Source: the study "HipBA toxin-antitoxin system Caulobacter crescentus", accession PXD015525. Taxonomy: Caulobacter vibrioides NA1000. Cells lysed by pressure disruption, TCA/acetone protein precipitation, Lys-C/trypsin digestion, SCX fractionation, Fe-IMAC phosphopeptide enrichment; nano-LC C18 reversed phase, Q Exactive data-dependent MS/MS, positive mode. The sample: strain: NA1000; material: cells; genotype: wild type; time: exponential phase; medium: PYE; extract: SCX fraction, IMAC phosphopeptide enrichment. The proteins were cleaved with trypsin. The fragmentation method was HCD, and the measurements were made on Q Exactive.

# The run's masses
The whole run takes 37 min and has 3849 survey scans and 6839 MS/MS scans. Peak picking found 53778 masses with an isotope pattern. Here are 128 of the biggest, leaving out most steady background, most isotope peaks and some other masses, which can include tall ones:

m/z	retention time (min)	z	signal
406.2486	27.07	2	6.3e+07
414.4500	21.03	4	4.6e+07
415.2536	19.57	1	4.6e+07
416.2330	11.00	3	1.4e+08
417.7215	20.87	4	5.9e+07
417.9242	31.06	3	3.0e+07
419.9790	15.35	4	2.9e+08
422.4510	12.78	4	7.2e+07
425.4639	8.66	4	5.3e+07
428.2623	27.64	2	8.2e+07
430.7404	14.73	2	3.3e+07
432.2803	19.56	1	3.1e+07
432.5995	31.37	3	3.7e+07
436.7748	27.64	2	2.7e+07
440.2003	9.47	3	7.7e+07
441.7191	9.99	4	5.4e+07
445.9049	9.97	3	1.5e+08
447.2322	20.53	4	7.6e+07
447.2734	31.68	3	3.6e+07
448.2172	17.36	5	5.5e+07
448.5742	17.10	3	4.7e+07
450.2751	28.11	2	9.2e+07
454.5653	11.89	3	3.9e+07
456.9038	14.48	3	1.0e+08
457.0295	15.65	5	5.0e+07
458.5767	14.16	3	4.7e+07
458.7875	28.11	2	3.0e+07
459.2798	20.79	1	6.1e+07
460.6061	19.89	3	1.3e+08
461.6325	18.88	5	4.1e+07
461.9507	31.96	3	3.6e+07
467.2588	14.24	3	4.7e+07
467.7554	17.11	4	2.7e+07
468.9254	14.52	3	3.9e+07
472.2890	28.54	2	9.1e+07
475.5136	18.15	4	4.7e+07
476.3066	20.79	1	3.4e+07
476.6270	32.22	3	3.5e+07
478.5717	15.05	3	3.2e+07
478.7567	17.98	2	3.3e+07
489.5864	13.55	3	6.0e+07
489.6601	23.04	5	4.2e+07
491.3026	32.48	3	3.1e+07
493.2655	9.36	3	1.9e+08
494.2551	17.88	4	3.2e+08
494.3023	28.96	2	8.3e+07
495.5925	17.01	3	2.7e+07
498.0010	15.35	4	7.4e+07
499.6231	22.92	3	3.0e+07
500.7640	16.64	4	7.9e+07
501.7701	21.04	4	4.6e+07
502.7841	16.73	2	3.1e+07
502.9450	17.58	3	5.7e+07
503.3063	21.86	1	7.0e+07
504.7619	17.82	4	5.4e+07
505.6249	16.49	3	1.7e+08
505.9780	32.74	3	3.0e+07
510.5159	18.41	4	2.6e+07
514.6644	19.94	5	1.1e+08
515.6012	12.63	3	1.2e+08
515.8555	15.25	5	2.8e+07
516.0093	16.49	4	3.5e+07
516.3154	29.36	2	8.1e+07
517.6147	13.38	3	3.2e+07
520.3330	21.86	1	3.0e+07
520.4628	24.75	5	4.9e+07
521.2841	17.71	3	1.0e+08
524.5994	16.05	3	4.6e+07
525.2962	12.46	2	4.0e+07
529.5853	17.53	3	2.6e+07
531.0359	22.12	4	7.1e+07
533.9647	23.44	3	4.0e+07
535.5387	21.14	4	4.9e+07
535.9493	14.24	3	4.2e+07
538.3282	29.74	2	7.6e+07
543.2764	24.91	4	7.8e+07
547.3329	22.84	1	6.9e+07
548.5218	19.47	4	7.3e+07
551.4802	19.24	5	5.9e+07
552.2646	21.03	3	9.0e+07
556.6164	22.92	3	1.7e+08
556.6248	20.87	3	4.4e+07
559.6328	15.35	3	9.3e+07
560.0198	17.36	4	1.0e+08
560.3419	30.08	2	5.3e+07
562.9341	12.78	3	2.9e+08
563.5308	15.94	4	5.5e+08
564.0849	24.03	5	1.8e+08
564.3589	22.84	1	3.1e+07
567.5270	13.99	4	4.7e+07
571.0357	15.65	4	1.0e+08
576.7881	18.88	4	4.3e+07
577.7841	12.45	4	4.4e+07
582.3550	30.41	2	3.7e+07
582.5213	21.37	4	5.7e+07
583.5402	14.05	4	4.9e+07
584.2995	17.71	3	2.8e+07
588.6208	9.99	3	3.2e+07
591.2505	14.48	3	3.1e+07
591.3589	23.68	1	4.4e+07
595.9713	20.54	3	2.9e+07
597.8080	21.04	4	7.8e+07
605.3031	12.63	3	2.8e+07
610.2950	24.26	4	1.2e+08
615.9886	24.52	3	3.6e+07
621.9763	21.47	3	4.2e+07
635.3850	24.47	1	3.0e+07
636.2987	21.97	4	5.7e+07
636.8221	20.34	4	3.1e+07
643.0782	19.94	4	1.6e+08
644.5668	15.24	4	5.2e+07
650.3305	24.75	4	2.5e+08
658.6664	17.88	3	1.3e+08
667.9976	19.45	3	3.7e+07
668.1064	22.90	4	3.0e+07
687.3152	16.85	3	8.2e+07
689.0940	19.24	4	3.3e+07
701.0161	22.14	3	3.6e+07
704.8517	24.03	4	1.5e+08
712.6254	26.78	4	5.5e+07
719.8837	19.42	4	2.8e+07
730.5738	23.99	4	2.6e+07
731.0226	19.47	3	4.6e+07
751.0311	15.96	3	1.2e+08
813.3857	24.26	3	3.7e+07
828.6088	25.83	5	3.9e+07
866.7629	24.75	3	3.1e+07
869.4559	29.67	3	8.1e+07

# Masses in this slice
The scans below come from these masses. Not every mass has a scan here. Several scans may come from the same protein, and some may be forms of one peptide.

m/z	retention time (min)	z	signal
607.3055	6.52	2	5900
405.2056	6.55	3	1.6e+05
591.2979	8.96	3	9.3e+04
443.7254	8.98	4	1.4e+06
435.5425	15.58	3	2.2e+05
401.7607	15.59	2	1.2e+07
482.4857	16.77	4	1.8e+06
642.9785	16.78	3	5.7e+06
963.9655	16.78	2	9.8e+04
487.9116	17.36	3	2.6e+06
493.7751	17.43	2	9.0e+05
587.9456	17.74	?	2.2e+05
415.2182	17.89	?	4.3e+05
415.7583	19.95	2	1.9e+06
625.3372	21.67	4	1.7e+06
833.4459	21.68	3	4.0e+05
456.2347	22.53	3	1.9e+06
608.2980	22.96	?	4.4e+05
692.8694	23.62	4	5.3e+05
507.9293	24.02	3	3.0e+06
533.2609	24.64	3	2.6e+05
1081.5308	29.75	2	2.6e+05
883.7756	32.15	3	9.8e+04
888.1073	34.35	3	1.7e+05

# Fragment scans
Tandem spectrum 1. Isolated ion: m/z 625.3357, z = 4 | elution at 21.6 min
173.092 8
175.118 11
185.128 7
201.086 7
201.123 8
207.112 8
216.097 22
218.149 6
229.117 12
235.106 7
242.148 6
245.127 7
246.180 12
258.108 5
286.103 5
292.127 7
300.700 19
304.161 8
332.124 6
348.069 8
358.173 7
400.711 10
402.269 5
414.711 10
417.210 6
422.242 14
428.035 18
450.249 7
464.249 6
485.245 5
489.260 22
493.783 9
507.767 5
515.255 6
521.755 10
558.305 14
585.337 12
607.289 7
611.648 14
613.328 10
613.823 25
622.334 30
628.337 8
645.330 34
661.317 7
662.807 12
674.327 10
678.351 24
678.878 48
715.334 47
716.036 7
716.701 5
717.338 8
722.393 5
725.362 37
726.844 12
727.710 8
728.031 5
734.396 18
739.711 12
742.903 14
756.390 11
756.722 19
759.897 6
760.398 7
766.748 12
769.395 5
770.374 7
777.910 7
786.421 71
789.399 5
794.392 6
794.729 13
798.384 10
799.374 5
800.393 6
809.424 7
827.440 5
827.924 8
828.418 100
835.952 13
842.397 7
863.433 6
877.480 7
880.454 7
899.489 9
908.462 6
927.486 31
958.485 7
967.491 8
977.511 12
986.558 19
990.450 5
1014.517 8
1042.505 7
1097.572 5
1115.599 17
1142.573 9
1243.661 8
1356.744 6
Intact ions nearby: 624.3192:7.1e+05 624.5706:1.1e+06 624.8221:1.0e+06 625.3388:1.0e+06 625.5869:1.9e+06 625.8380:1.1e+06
Proposed peptide: AEQRTELVSQLQEGEIREGVVK (prob. 99%)
Ions assigned: 173.09 is a2, 201.09 is b2, 216.10 is internal SQ, 242.15 is internal QL, 246.18 is y2, 258.11 is internal EQ, 358.17 is b6(2+), 402.27 is y4, 414.71 is b7(2+), 464.25 is b8(2+), 485.25 is b4, 493.78 is y9(2+), 507.77 is b9(2+), 515.26 is internal EQRT, 558.31 is y10(2+), 613.33 is y11-H2O(2+), 613.82 is y11-NH3(2+), 622.33 is y11(2+), 628.34 is b11(2+), 678.88 is y12(2+), 715.33 is b6, 734.40 is y13-NH3(2+), 742.90 is y13(2+), 766.75 is y20(3+), 777.91 is y14-NH3(2+), 786.42 is y14(2+), 827.44 is y15-NH3(2+), 828.42 is b7, 835.95 is y15(2+), 899.49 is a8, 927.49 is b8, 986.56 is y9, 1014.52 is b9, 1115.60 is y10, 1142.57 is b10, 1243.66 is y11, 1356.74 is y12

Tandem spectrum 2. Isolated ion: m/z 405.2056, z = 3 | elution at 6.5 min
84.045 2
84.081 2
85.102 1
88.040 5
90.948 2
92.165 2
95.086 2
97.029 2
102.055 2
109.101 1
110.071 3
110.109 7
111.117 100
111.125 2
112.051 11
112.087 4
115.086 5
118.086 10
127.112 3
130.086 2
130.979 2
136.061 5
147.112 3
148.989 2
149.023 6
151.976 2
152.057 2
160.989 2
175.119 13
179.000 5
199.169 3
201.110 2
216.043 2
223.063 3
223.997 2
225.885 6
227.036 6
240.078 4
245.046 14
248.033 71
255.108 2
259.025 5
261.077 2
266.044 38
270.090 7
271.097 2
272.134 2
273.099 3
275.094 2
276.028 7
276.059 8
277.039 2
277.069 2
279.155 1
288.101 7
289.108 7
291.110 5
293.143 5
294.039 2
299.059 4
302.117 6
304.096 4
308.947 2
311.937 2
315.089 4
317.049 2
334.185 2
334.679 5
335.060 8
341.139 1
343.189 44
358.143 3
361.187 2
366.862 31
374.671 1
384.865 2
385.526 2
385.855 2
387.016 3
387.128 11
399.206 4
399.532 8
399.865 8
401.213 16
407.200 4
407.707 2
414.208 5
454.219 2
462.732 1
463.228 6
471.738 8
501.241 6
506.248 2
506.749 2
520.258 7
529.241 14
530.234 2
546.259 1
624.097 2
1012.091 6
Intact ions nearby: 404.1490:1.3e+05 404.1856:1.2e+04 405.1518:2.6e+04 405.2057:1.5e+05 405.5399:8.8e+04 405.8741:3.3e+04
Proposed peptide: DRQEQRPER (prob. 98%)
Ions assigned: 84.05 is immonium E-H2O, 88.04 is a1, 102.06 is immonium E, 112.09 is immonium R-NH3, 175.12 is y1, 201.11 is y3(2+), 255.11 is b2-NH3, 272.13 is b2, 334.19 is y5-H2O(2+), 334.68 is y5-NH3(2+), 343.19 is y5(2+), 366.86 is y8(3+), 399.21 is parent-H2O(3+), 399.53 is parent-NH3(3+), 399.87 is parent-NH3(3+) 13C, 401.21 is y3, 407.20 is b6(2+), 407.71 is y6(2+), 414.21 is internal RQE, 462.73 is y7-H2O(2+), 463.23 is y7-NH3(2+), 471.74 is y7(2+), 501.24 is a4, 529.24 is b4

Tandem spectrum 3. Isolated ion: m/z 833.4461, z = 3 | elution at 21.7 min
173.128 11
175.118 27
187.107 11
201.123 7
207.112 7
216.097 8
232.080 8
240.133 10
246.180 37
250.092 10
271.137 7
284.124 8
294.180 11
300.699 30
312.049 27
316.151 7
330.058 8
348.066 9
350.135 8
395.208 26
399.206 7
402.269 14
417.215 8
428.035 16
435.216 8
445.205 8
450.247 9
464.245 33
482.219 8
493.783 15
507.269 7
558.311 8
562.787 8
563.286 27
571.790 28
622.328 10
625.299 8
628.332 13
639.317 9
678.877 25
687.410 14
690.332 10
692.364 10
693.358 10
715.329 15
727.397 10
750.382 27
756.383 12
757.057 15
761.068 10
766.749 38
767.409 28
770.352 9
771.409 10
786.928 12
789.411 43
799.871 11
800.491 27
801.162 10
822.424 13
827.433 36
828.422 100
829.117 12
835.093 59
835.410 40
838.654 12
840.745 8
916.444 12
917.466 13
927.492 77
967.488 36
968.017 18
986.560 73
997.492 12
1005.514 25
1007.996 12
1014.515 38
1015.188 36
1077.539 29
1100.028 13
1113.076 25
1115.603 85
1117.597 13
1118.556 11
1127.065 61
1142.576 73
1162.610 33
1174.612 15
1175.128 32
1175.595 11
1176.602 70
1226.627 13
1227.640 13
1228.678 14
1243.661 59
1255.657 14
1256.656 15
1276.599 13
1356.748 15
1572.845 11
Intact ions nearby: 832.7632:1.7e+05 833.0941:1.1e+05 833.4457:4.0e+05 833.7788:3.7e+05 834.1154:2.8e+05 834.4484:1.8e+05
The same neutral mass as scan 1, at another charge and at about the same time. Recurring here: scan 1's y9(2+), y10, y10(2+), y11, y11(2+), y12, y12(2+) and y20(3+).
Proposed peptide: AEQRTELVSQLQEGEIREGVVK (prob. 99%)
Ions assigned: 173.13 is y3(2+), 187.11 is internal VS, 216.10 is internal SQ, 246.18 is y2, 402.27 is y4, 464.25 is b8(2+), 493.78 is y9(2+), 558.31 is y10(2+), 562.79 is b10-H2O(2+), 563.29 is b10-NH3(2+), 571.79 is b10(2+), 622.33 is y11(2+), 628.33 is b11(2+), 678.88 is y12(2+), 687.41 is y6, 692.36 is b12(2+), 715.33 is b6, 766.75 is y20(3+), 800.49 is y7, 827.43 is parent-H2O(3+), 828.42 is b7, 927.49 is b8, 986.56 is y9, 997.49 is b9-NH3, 1014.52 is b9, 1077.54 is b19(2+), 1115.60 is y10, 1118.56 is b20-NH3(2+), 1127.07 is b20(2+), 1142.58 is b10, 1176.60 is b21(2+), 1226.63 is y11-NH3, 1227.64 is y11-NH3 13C, 1243.66 is y11, 1255.66 is b11, 1256.66 is b11 13C, 1356.75 is y12

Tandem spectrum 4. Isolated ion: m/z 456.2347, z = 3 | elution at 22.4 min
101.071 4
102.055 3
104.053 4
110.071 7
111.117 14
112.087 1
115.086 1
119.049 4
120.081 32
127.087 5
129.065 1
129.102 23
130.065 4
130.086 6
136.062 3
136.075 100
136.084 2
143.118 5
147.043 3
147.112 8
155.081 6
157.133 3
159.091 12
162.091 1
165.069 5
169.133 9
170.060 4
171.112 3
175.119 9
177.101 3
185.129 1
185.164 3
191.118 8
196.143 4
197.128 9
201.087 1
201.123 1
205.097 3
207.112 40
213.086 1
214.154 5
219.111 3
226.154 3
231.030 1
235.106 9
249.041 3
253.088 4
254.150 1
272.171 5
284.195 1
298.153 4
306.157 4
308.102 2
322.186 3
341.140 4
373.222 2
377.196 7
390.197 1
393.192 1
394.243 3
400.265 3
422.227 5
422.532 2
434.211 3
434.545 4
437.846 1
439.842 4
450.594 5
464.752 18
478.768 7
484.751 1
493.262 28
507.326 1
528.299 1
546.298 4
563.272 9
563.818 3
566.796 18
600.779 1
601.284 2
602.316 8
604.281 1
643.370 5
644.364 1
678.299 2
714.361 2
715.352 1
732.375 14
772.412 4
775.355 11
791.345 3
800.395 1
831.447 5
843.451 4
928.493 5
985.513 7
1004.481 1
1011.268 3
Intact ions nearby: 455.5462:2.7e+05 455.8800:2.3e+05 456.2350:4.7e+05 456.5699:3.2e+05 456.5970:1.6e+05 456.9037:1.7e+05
Proposed peptide: YAFGPVWRNEK (prob. 99%)
Ions assigned: 102.06 is immonium E, 112.09 is immonium R-NH3, 120.08 is immonium F, 127.09 is internal GP-CO, 129.10 is y1-H2O, 130.09 is y1-NH3, 136.08 is immonium Y, 147.11 is y1, 155.08 is internal GP, 159.09 is immonium W, 169.13 is internal PV-CO, 177.10 is internal FG-CO, 191.12 is internal AF-CO, 197.13 is internal PV, 205.10 is internal FG, 207.11 is a2, 219.11 is internal AF, 235.11 is b2, 254.15 is internal GPV, 390.20 is y3, 464.75 is y7(2+), 484.75 is y8-NH3(2+), 493.26 is y8(2+), 546.30 is y4, 566.80 is y9(2+), 602.32 is y10(2+), 714.36 is y5-H2O, 715.35 is y5-NH3, 732.38 is y5, 831.45 is y6, 928.49 is y7, 985.51 is y8

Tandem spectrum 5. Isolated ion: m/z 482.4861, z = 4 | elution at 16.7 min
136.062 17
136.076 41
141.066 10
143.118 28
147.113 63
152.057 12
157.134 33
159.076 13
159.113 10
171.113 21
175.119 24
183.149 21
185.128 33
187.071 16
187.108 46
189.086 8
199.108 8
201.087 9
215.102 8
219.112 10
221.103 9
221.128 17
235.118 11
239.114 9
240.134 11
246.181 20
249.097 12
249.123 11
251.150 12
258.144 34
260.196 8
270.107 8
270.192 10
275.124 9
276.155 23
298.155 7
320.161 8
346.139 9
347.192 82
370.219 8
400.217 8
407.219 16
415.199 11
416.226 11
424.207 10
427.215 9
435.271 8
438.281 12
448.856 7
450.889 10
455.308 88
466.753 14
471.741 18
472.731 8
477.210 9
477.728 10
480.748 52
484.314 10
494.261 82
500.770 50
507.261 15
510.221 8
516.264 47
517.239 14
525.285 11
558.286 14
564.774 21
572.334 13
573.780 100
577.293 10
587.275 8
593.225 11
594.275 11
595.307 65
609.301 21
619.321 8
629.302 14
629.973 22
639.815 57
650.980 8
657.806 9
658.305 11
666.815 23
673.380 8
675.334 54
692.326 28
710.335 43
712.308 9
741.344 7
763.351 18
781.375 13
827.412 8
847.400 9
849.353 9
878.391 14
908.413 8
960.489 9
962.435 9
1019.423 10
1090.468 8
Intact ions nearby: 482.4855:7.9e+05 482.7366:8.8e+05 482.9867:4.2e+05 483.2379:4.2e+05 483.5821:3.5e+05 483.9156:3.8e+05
Proposed peptide: LALHHTGTEADADTFAEK (prob. 99%)
Ions assigned: 141.07 is internal TG-H2O, 147.11 is y1, 157.13 is a2, 159.08 is internal TG, 185.13 is b2, 187.07 is internal AD, 201.09 is internal EA, 219.11 is internal FA, 221.10 is internal HT-H2O, 221.13 is internal TF-CO, 239.11 is internal HT, 249.12 is internal TF, 251.15 is internal LH, 258.14 is y2-H2O, 275.12 is internal HH, 276.16 is y2, 298.16 is y5(2+), 320.16 is internal TFA, 347.19 is y3, 407.22 is b8-H2O(2+), 416.23 is b8(2+), 435.27 is b4, 471.74 is b9-H2O(2+), 480.75 is b9(2+), 494.26 is y4, 507.26 is b10-H2O(2+), 516.26 is b10(2+), 564.77 is b11-H2O(2+), 572.33 is b5, 573.78 is b11(2+), 577.29 is y5-H2O, 594.28 is b17(3+), 595.31 is y5, 609.30 is b12(2+), 657.81 is b13-H2O(2+), 658.31 is b13-H2O(2+) 13C, 666.82 is b13(2+), 673.38 is b6, 692.33 is y6-H2O, 710.34 is y6, 781.38 is y7, 878.39 is y8-H2O, 960.49 is b9

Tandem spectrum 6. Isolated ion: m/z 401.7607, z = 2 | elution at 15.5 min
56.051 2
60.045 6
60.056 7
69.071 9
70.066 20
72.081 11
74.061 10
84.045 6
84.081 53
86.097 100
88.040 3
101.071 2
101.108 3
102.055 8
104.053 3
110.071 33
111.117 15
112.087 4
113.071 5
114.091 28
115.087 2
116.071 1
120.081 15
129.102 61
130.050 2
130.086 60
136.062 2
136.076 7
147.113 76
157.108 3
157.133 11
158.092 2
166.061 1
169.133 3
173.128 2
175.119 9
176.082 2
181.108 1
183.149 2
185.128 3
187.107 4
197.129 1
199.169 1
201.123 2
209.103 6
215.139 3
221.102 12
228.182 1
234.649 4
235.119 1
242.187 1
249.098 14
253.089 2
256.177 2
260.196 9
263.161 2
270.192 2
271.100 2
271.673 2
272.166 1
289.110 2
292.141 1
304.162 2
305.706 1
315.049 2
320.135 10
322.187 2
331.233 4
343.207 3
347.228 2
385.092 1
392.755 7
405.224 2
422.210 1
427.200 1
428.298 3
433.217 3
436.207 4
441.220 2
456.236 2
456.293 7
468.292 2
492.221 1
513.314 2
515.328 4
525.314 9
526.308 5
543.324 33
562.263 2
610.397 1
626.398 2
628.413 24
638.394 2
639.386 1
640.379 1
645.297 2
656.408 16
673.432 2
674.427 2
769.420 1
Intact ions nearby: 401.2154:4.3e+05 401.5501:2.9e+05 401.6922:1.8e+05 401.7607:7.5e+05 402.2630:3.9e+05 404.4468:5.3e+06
Proposed peptide: RVSLSIK (prob. 95%)
Ions assigned: 60.05 is immonium S, 72.08 is immonium V, 84.08 is immonium K-NH3, 86.10 is immonium L/I, 101.11 is immonium K, 112.09 is immonium R-NH3, 129.10 is y1-H2O, 130.09 is y1-NH3, 147.11 is y1, 173.13 is internal SL-CO, 187.11 is internal VS, 201.12 is internal SL, 228.18 is a2, 242.19 is y2-H2O, 256.18 is b2, 260.20 is y2, 263.16 is b5-H2O(2+), 272.17 is b5(2+), 343.21 is b3, 347.23 is y3, 392.76 is parent-H2O(2+), 428.30 is a4, 456.29 is b4, 515.33 is a5, 525.31 is b5-H2O, 543.32 is b5, 628.41 is a6, 638.39 is b6-H2O, 639.39 is b6-NH3, 656.41 is b6

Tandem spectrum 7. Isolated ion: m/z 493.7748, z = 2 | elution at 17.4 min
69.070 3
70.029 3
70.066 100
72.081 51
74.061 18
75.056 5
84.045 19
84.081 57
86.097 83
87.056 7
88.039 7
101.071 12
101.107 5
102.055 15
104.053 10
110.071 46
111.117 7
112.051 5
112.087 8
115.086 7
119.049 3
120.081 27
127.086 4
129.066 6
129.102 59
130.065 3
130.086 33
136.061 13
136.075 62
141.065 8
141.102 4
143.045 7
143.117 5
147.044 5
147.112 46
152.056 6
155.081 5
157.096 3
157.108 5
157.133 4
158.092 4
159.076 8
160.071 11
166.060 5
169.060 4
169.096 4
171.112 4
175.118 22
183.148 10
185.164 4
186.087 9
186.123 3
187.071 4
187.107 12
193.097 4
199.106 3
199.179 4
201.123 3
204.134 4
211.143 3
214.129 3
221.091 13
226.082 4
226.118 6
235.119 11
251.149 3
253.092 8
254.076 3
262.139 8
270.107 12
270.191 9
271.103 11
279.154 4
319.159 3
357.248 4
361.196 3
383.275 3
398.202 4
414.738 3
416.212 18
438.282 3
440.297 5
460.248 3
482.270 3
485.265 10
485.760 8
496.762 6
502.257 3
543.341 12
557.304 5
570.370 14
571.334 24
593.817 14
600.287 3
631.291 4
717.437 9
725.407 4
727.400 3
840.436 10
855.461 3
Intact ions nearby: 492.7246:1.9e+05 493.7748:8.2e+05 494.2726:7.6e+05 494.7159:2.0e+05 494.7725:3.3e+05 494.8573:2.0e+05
Proposed peptide: RLIGMPGDK (prob. 99%)
Ions assigned: 70.07 is immonium P, 84.08 is immonium K-NH3, 86.10 is immonium L/I, 88.04 is immonium D, 101.11 is immonium K, 104.05 is immonium M, 112.09 is immonium R-NH3, 129.10 is y1-H2O, 130.09 is y1-NH3, 147.11 is y1, 262.14 is y2, 270.11 is internal PGD, 270.19 is b2, 319.16 is y3, 383.28 is b3, 398.20 is y4-H2O, 416.21 is y4, 440.30 is b4, 485.27 is parent-NH3(2+), 543.34 is a5, 571.33 is b5, 725.41 is b7, 840.44 is b8

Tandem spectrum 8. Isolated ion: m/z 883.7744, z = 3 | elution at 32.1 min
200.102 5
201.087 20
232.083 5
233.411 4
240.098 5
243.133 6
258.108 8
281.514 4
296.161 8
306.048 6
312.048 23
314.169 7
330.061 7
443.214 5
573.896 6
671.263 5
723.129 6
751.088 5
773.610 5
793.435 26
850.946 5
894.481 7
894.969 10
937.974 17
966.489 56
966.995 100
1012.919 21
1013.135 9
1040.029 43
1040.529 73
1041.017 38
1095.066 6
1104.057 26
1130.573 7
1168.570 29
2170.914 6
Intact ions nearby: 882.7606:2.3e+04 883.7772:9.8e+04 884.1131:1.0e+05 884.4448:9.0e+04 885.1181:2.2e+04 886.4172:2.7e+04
Proposed peptide: EAIEQFGSSDSGASLGDILGAALRER (prob. 90%)
Ions assigned: 200.10 is internal GAA, 201.09 is b2, 240.10 is internal EQ-H2O, 243.13 is internal IE, 258.11 is internal EQ, 296.16 is b3-H2O, 314.17 is b3, 443.21 is b4, 793.44 is y16(2+), 850.95 is y17(2+), 894.48 is y18(2+), 937.97 is y19(2+), 966.49 is y20(2+), 967.00 is y20(2+) 13C, 1040.03 is y21(2+), 1040.53 is y21(2+) 13C, 1095.07 is y22-H2O(2+), 1104.06 is y22(2+), 1168.57 is y23(2+)

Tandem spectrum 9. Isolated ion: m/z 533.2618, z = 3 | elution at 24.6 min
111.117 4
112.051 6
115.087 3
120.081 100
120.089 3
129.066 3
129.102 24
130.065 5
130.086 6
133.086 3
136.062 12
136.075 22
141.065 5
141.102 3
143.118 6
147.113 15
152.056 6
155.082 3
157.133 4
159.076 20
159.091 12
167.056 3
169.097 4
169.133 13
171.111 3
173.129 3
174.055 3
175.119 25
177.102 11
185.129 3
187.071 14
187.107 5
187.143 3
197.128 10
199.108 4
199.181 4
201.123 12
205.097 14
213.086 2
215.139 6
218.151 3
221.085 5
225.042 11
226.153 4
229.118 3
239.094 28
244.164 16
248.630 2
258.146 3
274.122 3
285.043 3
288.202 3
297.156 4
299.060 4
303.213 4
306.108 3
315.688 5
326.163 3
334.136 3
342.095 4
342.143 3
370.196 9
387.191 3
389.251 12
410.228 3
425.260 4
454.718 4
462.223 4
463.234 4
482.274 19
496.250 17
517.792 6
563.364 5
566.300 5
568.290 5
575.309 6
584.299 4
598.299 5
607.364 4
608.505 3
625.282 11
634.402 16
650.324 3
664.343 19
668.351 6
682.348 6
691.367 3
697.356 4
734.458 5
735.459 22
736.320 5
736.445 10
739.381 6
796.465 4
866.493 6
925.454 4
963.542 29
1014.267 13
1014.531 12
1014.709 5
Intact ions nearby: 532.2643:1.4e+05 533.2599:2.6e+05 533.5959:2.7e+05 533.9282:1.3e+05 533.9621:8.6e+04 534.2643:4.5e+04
Proposed peptide: FGEDDAPMTAFIRK (prob. 99%)
Ions assigned: 120.08 is immonium F, 129.10 is y1-H2O, 130.09 is y1-NH3, 147.11 is y1, 177.10 is a2, 205.10 is b2, 303.21 is y2, 334.14 is b3, 482.27 is y8(2+), 517.79 is y9(2+), 563.36 is y4, 566.30 is y10-H2O(2+), 575.31 is y10(2+), 634.40 is y5, 735.46 is y6, 866.49 is y7, 963.54 is y8

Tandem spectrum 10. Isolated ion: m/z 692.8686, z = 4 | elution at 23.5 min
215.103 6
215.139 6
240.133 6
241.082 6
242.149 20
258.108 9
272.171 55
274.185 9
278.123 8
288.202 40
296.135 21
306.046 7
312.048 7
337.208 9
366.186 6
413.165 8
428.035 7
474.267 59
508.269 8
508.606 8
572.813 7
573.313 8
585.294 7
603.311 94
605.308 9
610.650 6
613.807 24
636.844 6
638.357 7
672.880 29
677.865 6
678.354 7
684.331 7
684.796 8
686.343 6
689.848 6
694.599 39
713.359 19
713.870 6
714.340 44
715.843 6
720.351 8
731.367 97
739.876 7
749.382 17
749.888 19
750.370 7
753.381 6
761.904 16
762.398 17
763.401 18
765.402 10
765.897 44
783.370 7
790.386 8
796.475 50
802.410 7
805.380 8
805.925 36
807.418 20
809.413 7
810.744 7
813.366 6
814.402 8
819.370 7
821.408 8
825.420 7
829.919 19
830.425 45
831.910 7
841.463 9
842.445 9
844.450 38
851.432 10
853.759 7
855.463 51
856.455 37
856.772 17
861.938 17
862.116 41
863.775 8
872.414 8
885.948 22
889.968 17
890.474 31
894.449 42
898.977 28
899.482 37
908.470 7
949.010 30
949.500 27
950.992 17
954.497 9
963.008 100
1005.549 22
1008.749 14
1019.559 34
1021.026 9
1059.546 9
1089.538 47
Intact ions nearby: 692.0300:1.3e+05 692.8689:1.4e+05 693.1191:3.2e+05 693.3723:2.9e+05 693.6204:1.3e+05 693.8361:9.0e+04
Proposed peptide: AILEEARAEQRTELVSQLQEGEIR (prob. 90%)
Ions assigned: 242.15 is internal QL, 258.11 is internal EQ, 288.20 is y2, 366.19 is y6(2+), 474.27 is y4, 585.29 is y5-H2O, 603.31 is y5, 713.36 is y6-H2O, 714.34 is y6-NH3, 731.37 is y6, 749.38 is b13(2+), 749.89 is b13(2+) 13C, 805.93 is b14(2+), 844.45 is y7, 855.46 is b15(2+), 862.12 is y22(3+), 889.97 is b16-H2O(2+), 890.47 is b16-NH3(2+), 898.98 is b16(2+), 899.48 is b16(2+) 13C, 954.50 is y8-H2O, 963.01 is b17(2+), 1019.56 is b18(2+), 1059.55 is y9

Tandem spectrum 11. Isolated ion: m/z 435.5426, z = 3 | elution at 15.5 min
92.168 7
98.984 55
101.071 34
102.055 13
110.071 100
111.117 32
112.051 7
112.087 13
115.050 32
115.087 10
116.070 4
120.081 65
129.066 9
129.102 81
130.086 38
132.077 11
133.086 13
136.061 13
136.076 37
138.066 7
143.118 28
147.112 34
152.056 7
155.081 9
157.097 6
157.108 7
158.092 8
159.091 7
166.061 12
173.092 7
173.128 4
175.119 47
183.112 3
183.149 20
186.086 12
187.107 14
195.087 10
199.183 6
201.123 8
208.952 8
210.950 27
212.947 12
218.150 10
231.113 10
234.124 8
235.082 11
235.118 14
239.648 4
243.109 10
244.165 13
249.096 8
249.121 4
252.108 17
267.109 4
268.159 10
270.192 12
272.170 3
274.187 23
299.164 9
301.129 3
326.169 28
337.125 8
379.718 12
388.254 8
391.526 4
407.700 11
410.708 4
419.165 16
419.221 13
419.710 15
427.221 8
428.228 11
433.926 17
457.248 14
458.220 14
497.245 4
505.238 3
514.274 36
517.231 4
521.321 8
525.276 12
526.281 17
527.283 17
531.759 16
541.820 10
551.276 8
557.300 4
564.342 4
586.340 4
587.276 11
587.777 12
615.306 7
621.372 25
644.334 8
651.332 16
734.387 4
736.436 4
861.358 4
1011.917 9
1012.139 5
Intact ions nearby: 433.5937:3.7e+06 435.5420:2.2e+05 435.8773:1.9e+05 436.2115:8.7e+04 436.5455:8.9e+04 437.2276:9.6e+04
Proposed peptide: GGQFTYHGPGQR (prob. 99%)
Ions assigned: 101.07 is immonium Q, 110.07 is immonium H, 112.09 is immonium R-NH3, 115.05 is b2, 120.08 is immonium F, 136.08 is immonium Y, 157.11 is y1-H2O, 158.09 is y1-NH3, 175.12 is y1, 243.11 is b3, 326.17 is y6(2+), 407.70 is y7(2+), 457.25 is y4, 458.22 is y8(2+), 497.25 is y5-NH3, 514.27 is y5, 531.76 is y9(2+), 587.28 is y10-NH3(2+), 587.78 is y10-NH3(2+) 13C, 651.33 is y6

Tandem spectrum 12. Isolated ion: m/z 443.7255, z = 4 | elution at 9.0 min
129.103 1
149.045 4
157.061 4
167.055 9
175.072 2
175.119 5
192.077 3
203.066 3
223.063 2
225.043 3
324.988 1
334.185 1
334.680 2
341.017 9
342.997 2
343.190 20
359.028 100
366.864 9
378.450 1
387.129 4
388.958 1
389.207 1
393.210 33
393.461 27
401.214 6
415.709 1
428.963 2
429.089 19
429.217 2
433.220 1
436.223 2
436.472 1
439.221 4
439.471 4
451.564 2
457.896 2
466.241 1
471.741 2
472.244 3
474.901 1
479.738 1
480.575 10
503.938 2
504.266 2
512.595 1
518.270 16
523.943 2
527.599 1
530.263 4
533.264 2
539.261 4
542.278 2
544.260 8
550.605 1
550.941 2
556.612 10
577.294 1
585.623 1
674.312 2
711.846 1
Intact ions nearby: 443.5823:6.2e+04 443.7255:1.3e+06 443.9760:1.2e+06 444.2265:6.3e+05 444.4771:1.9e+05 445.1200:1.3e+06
Relative to scan 2, the neutral mass is about 558.28 Da heavier. Shared peaks include that scan's y1, y3, y5(2+), y7(2+) and y8(3+).
Proposed peptide: SDLSRDRQEQRPER (prob. 99%)
Ions assigned: 175.07 is a2, 175.12 is y1, 203.07 is b2, 334.19 is y5-H2O(2+), 334.68 is y5-NH3(2+), 343.19 is y5(2+), 366.86 is y8(3+), 393.21 is y12(4+), 393.46 is y12(4+) 13C, 401.21 is y3, 415.71 is b7(2+), 439.22 is parent-H2O(4+), 439.47 is parent-NH3(4+), 457.90 is b11(3+), 471.74 is y7(2+), 479.74 is b8(2+), 523.94 is y12(3+), 533.26 is b13(3+), 544.26 is b9(2+), 674.31 is b6

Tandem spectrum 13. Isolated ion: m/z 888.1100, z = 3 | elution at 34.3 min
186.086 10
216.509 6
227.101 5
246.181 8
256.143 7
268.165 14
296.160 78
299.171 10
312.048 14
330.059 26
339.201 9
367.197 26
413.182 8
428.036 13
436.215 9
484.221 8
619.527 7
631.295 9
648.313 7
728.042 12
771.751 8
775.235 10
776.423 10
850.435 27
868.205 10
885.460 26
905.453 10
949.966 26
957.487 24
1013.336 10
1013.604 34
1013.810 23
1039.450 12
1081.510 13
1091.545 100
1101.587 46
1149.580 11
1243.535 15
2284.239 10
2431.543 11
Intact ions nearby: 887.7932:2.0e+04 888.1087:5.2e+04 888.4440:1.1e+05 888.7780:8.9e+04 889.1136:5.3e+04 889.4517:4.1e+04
Proposed peptide: (-17.03)-QALANPWEAFLEAHPVGSTVEGEVK (prob. 90%)
Ions assigned: 186.09 is internal AN, 246.18 is y2, 268.17 is a3, 296.16 is b3, 299.17 is internal LAN, 339.20 is a4, 367.20 is b4, 413.18 is internal PWE, 484.22 is internal PWEA, 885.46 is y17(2+), 905.45 is y9, 949.97 is y18(2+), 1091.55 is y20(2+), 1101.59 is y11

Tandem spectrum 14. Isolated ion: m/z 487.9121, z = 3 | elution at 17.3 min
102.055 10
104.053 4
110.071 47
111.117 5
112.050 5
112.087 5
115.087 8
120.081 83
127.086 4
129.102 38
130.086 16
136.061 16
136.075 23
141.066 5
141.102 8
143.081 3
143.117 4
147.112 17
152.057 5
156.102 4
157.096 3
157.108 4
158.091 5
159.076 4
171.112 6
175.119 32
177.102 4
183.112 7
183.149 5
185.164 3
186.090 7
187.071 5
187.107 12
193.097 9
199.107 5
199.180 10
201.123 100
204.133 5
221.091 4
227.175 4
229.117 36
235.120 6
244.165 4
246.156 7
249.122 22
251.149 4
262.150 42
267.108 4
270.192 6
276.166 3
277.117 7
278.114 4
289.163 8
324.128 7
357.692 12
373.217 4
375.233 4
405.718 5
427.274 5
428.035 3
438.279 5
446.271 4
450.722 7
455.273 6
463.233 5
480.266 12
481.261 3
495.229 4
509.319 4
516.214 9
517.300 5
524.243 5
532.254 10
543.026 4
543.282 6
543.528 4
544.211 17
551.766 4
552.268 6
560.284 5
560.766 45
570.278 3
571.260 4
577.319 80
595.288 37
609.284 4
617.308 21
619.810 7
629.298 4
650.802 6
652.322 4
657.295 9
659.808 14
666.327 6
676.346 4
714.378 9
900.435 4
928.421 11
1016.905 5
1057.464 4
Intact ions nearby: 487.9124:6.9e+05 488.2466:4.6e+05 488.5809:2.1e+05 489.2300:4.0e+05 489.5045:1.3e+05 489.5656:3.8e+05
Proposed peptide: DLIGYGEHPPHAR (prob. 99%)
Ions assigned: 102.06 is immonium E, 110.07 is immonium H, 112.09 is immonium R-NH3, 136.08 is immonium Y, 143.12 is internal IG-CO, 157.11 is y1-H2O, 158.09 is y1-NH3, 159.08 is internal GE-CO, 171.11 is internal IG, 175.12 is y1, 187.07 is internal GE, 193.10 is internal GY-CO, 199.18 is internal LI-CO, 201.12 is a2, 221.09 is internal GY, 227.18 is internal LI, 229.12 is b2, 235.12 is internal HP, 246.16 is y2, 267.11 is internal EH, 278.11 is internal GYG, 289.16 is y5(2+), 324.13 is internal GEH, 357.69 is y6(2+), 450.72 is y8(2+), 480.27 is y4, 532.25 is y9(2+), 560.77 is y10(2+), 577.32 is y5, 617.31 is y11(2+), 714.38 is y6, 900.44 is y8

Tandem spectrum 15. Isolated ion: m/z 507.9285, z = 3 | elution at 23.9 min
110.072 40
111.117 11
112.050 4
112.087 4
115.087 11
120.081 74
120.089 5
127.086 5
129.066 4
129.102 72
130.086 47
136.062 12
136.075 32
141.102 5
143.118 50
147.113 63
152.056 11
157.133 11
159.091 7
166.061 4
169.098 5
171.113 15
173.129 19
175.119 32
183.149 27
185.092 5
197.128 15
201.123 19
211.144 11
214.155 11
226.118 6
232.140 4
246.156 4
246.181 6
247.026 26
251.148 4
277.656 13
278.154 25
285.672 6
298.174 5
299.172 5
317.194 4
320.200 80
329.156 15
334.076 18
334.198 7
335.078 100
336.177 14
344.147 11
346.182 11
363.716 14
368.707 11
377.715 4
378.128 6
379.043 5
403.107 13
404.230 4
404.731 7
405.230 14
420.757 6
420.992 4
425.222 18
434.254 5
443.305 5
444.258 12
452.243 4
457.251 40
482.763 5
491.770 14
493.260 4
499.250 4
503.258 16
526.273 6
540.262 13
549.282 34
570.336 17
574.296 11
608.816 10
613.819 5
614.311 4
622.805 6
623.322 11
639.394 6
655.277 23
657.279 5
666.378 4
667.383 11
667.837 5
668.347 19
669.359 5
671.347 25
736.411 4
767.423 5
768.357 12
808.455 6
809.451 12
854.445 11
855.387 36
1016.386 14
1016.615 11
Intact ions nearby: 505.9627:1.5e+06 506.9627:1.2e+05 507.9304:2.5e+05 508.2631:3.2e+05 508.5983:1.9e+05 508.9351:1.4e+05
Proposed peptide: GRDKPLSLDDFMK (prob. 99%)
Ions assigned: 112.09 is immonium R-NH3, 120.08 is immonium F, 129.10 is y1-H2O, 130.09 is y1-NH3, 147.11 is y1, 277.66 is b5(2+), 278.15 is y2, 298.17 is internal PLS, 329.16 is b3, 334.20 is b6(2+), 344.15 is internal LDD, 368.71 is b7-H2O(2+), 377.72 is b7(2+), 378.13 is internal DDF, 425.22 is y3, 434.25 is b8(2+), 457.25 is b4, 482.76 is b9-H2O(2+), 491.77 is b9(2+), 549.28 is b10(2+), 613.82 is b11-H2O(2+), 614.31 is b11-NH3(2+), 639.39 is a6, 655.28 is y5, 667.38 is b6, 736.41 is b7-H2O, 768.36 is y6, 855.39 is y7

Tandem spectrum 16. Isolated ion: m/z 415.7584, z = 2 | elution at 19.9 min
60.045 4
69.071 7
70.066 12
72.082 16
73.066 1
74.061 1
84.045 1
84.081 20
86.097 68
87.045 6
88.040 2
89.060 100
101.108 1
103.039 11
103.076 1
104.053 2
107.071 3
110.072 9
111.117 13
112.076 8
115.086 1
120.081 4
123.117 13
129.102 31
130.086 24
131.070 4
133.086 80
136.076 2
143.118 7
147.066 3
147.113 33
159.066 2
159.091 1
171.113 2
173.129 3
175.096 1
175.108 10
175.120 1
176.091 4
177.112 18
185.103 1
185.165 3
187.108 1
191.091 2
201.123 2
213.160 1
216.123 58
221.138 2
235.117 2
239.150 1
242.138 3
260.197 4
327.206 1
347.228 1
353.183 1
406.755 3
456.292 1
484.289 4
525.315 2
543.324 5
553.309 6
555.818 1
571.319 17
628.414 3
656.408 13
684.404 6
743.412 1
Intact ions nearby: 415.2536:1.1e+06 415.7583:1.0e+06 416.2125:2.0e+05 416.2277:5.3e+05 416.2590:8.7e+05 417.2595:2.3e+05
Compared with scan 6, the neutral mass is about 28.00 Da heavier. The peaks in common include that scan's y1, y2 and y3. Shifted by that mass: that scan's b4 to 484.29, b5 to 571.32, b6 to 684.40.
Proposed peptide: (+27.99)-RVSLSIK (prob. 70%) or RVS(+27.99)LSIK (prob. 5%)
Ions assigned for the first candidate: 60.05 is immonium S, 72.08 is immonium V, 84.08 is immonium K-NH3, 86.10 is immonium L/I, 101.11 is immonium K, 129.10 is y1-H2O, 130.09 is y1-NH3, 147.11 is y1, 185.10 is b1, 260.20 is y2, 347.23 is y3, 406.76 is parent-H2O(2+), 456.29 is a4, 484.29 is b4, 543.32 is a5, 553.31 is b5-H2O, 571.32 is b5, 656.41 is a6, 684.40 is b6

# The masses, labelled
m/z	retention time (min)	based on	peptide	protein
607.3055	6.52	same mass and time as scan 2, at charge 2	DRQEQRPER	30S ribosomal protein S1 (A0A0H3CCW5)
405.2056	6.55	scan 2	DRQEQRPER	30S ribosomal protein S1 (A0A0H3CCW5)
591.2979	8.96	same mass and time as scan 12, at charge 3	SDLSRDRQEQRPER	30S ribosomal protein S1 (A0A0H3CCW5)
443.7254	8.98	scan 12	SDLSRDRQEQRPER	30S ribosomal protein S1 (A0A0H3CCW5)
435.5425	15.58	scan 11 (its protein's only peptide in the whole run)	GGQFTYHGPGQR	lipB (rests on one peptide)
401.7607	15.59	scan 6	RVSLSIK	30S ribosomal protein S1 (A0A0H3CCW5)
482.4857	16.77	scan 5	LALHHTGTEADADTFAEK	M61 glycyl aminopeptidase (A0A0H3CCL1)
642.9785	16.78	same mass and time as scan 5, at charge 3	LALHHTGTEADADTFAEK	M61 glycyl aminopeptidase (A0A0H3CCL1)
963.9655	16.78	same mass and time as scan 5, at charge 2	LALHHTGTEADADTFAEK	M61 glycyl aminopeptidase (A0A0H3CCL1)
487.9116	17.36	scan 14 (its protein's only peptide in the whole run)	DLIGYGEHPPHAR	Chitooligosaccharide deacetylase (A0A0H3CB99) (rests on one peptide)
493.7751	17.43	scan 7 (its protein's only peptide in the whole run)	RLIGMPGDK	Signal peptidase I (A0A0H3C8K1) (rests on one peptide)
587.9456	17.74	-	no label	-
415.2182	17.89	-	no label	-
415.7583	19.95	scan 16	(+27.99)-RVSLSIK (uncertain)	30S ribosomal protein S1 (A0A0H3CCW5), if the peptide is right
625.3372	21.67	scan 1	AEQRTELVSQLQEGEIREGVVK	30S ribosomal protein S1 (A0A0H3CCW5)
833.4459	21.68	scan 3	AEQRTELVSQLQEGEIREGVVK	30S ribosomal protein S1 (A0A0H3CCW5)
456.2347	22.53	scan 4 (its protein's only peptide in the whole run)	YAFGPVWRNEK	hisS (rests on one peptide)
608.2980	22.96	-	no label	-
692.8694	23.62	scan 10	AILEEARAEQRTELVSQLQEGEIR	30S ribosomal protein S1 (A0A0H3CCW5)
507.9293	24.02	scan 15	GRDKPLSLDDFMK	M61 glycyl aminopeptidase (A0A0H3CCL1)
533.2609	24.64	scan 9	FGEDDAPMTAFIRK	30S ribosomal protein S1 (A0A0H3CCW5)
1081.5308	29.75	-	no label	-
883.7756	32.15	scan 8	EAIEQFGSSDSGASLGDILGAALRER	30S ribosomal protein S1 (A0A0H3CCW5)
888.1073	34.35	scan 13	(-17.03)-QALANPWEAFLEAHPVGSTVEGEVK	30S ribosomal protein S1 (A0A0H3CCW5)

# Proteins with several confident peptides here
- Scans 1, 2, 3, 6, 8, 9, 10, 12 and 13: 8 peptides of 30S ribosomal protein S1 (CCNA_03702, A0A0H3CCW5). These scans cover residues 182-210, 358-382, 478-505, 525-531 and 540-565 of its 569 residues. Scan 16 may belong here too.
- Scans 5 and 15: 2 peptides of M61 glycyl aminopeptidase (CCNA_02622, A0A0H3CCL1). These scans cover residues 216-233 and 420-432 of its 618 residues.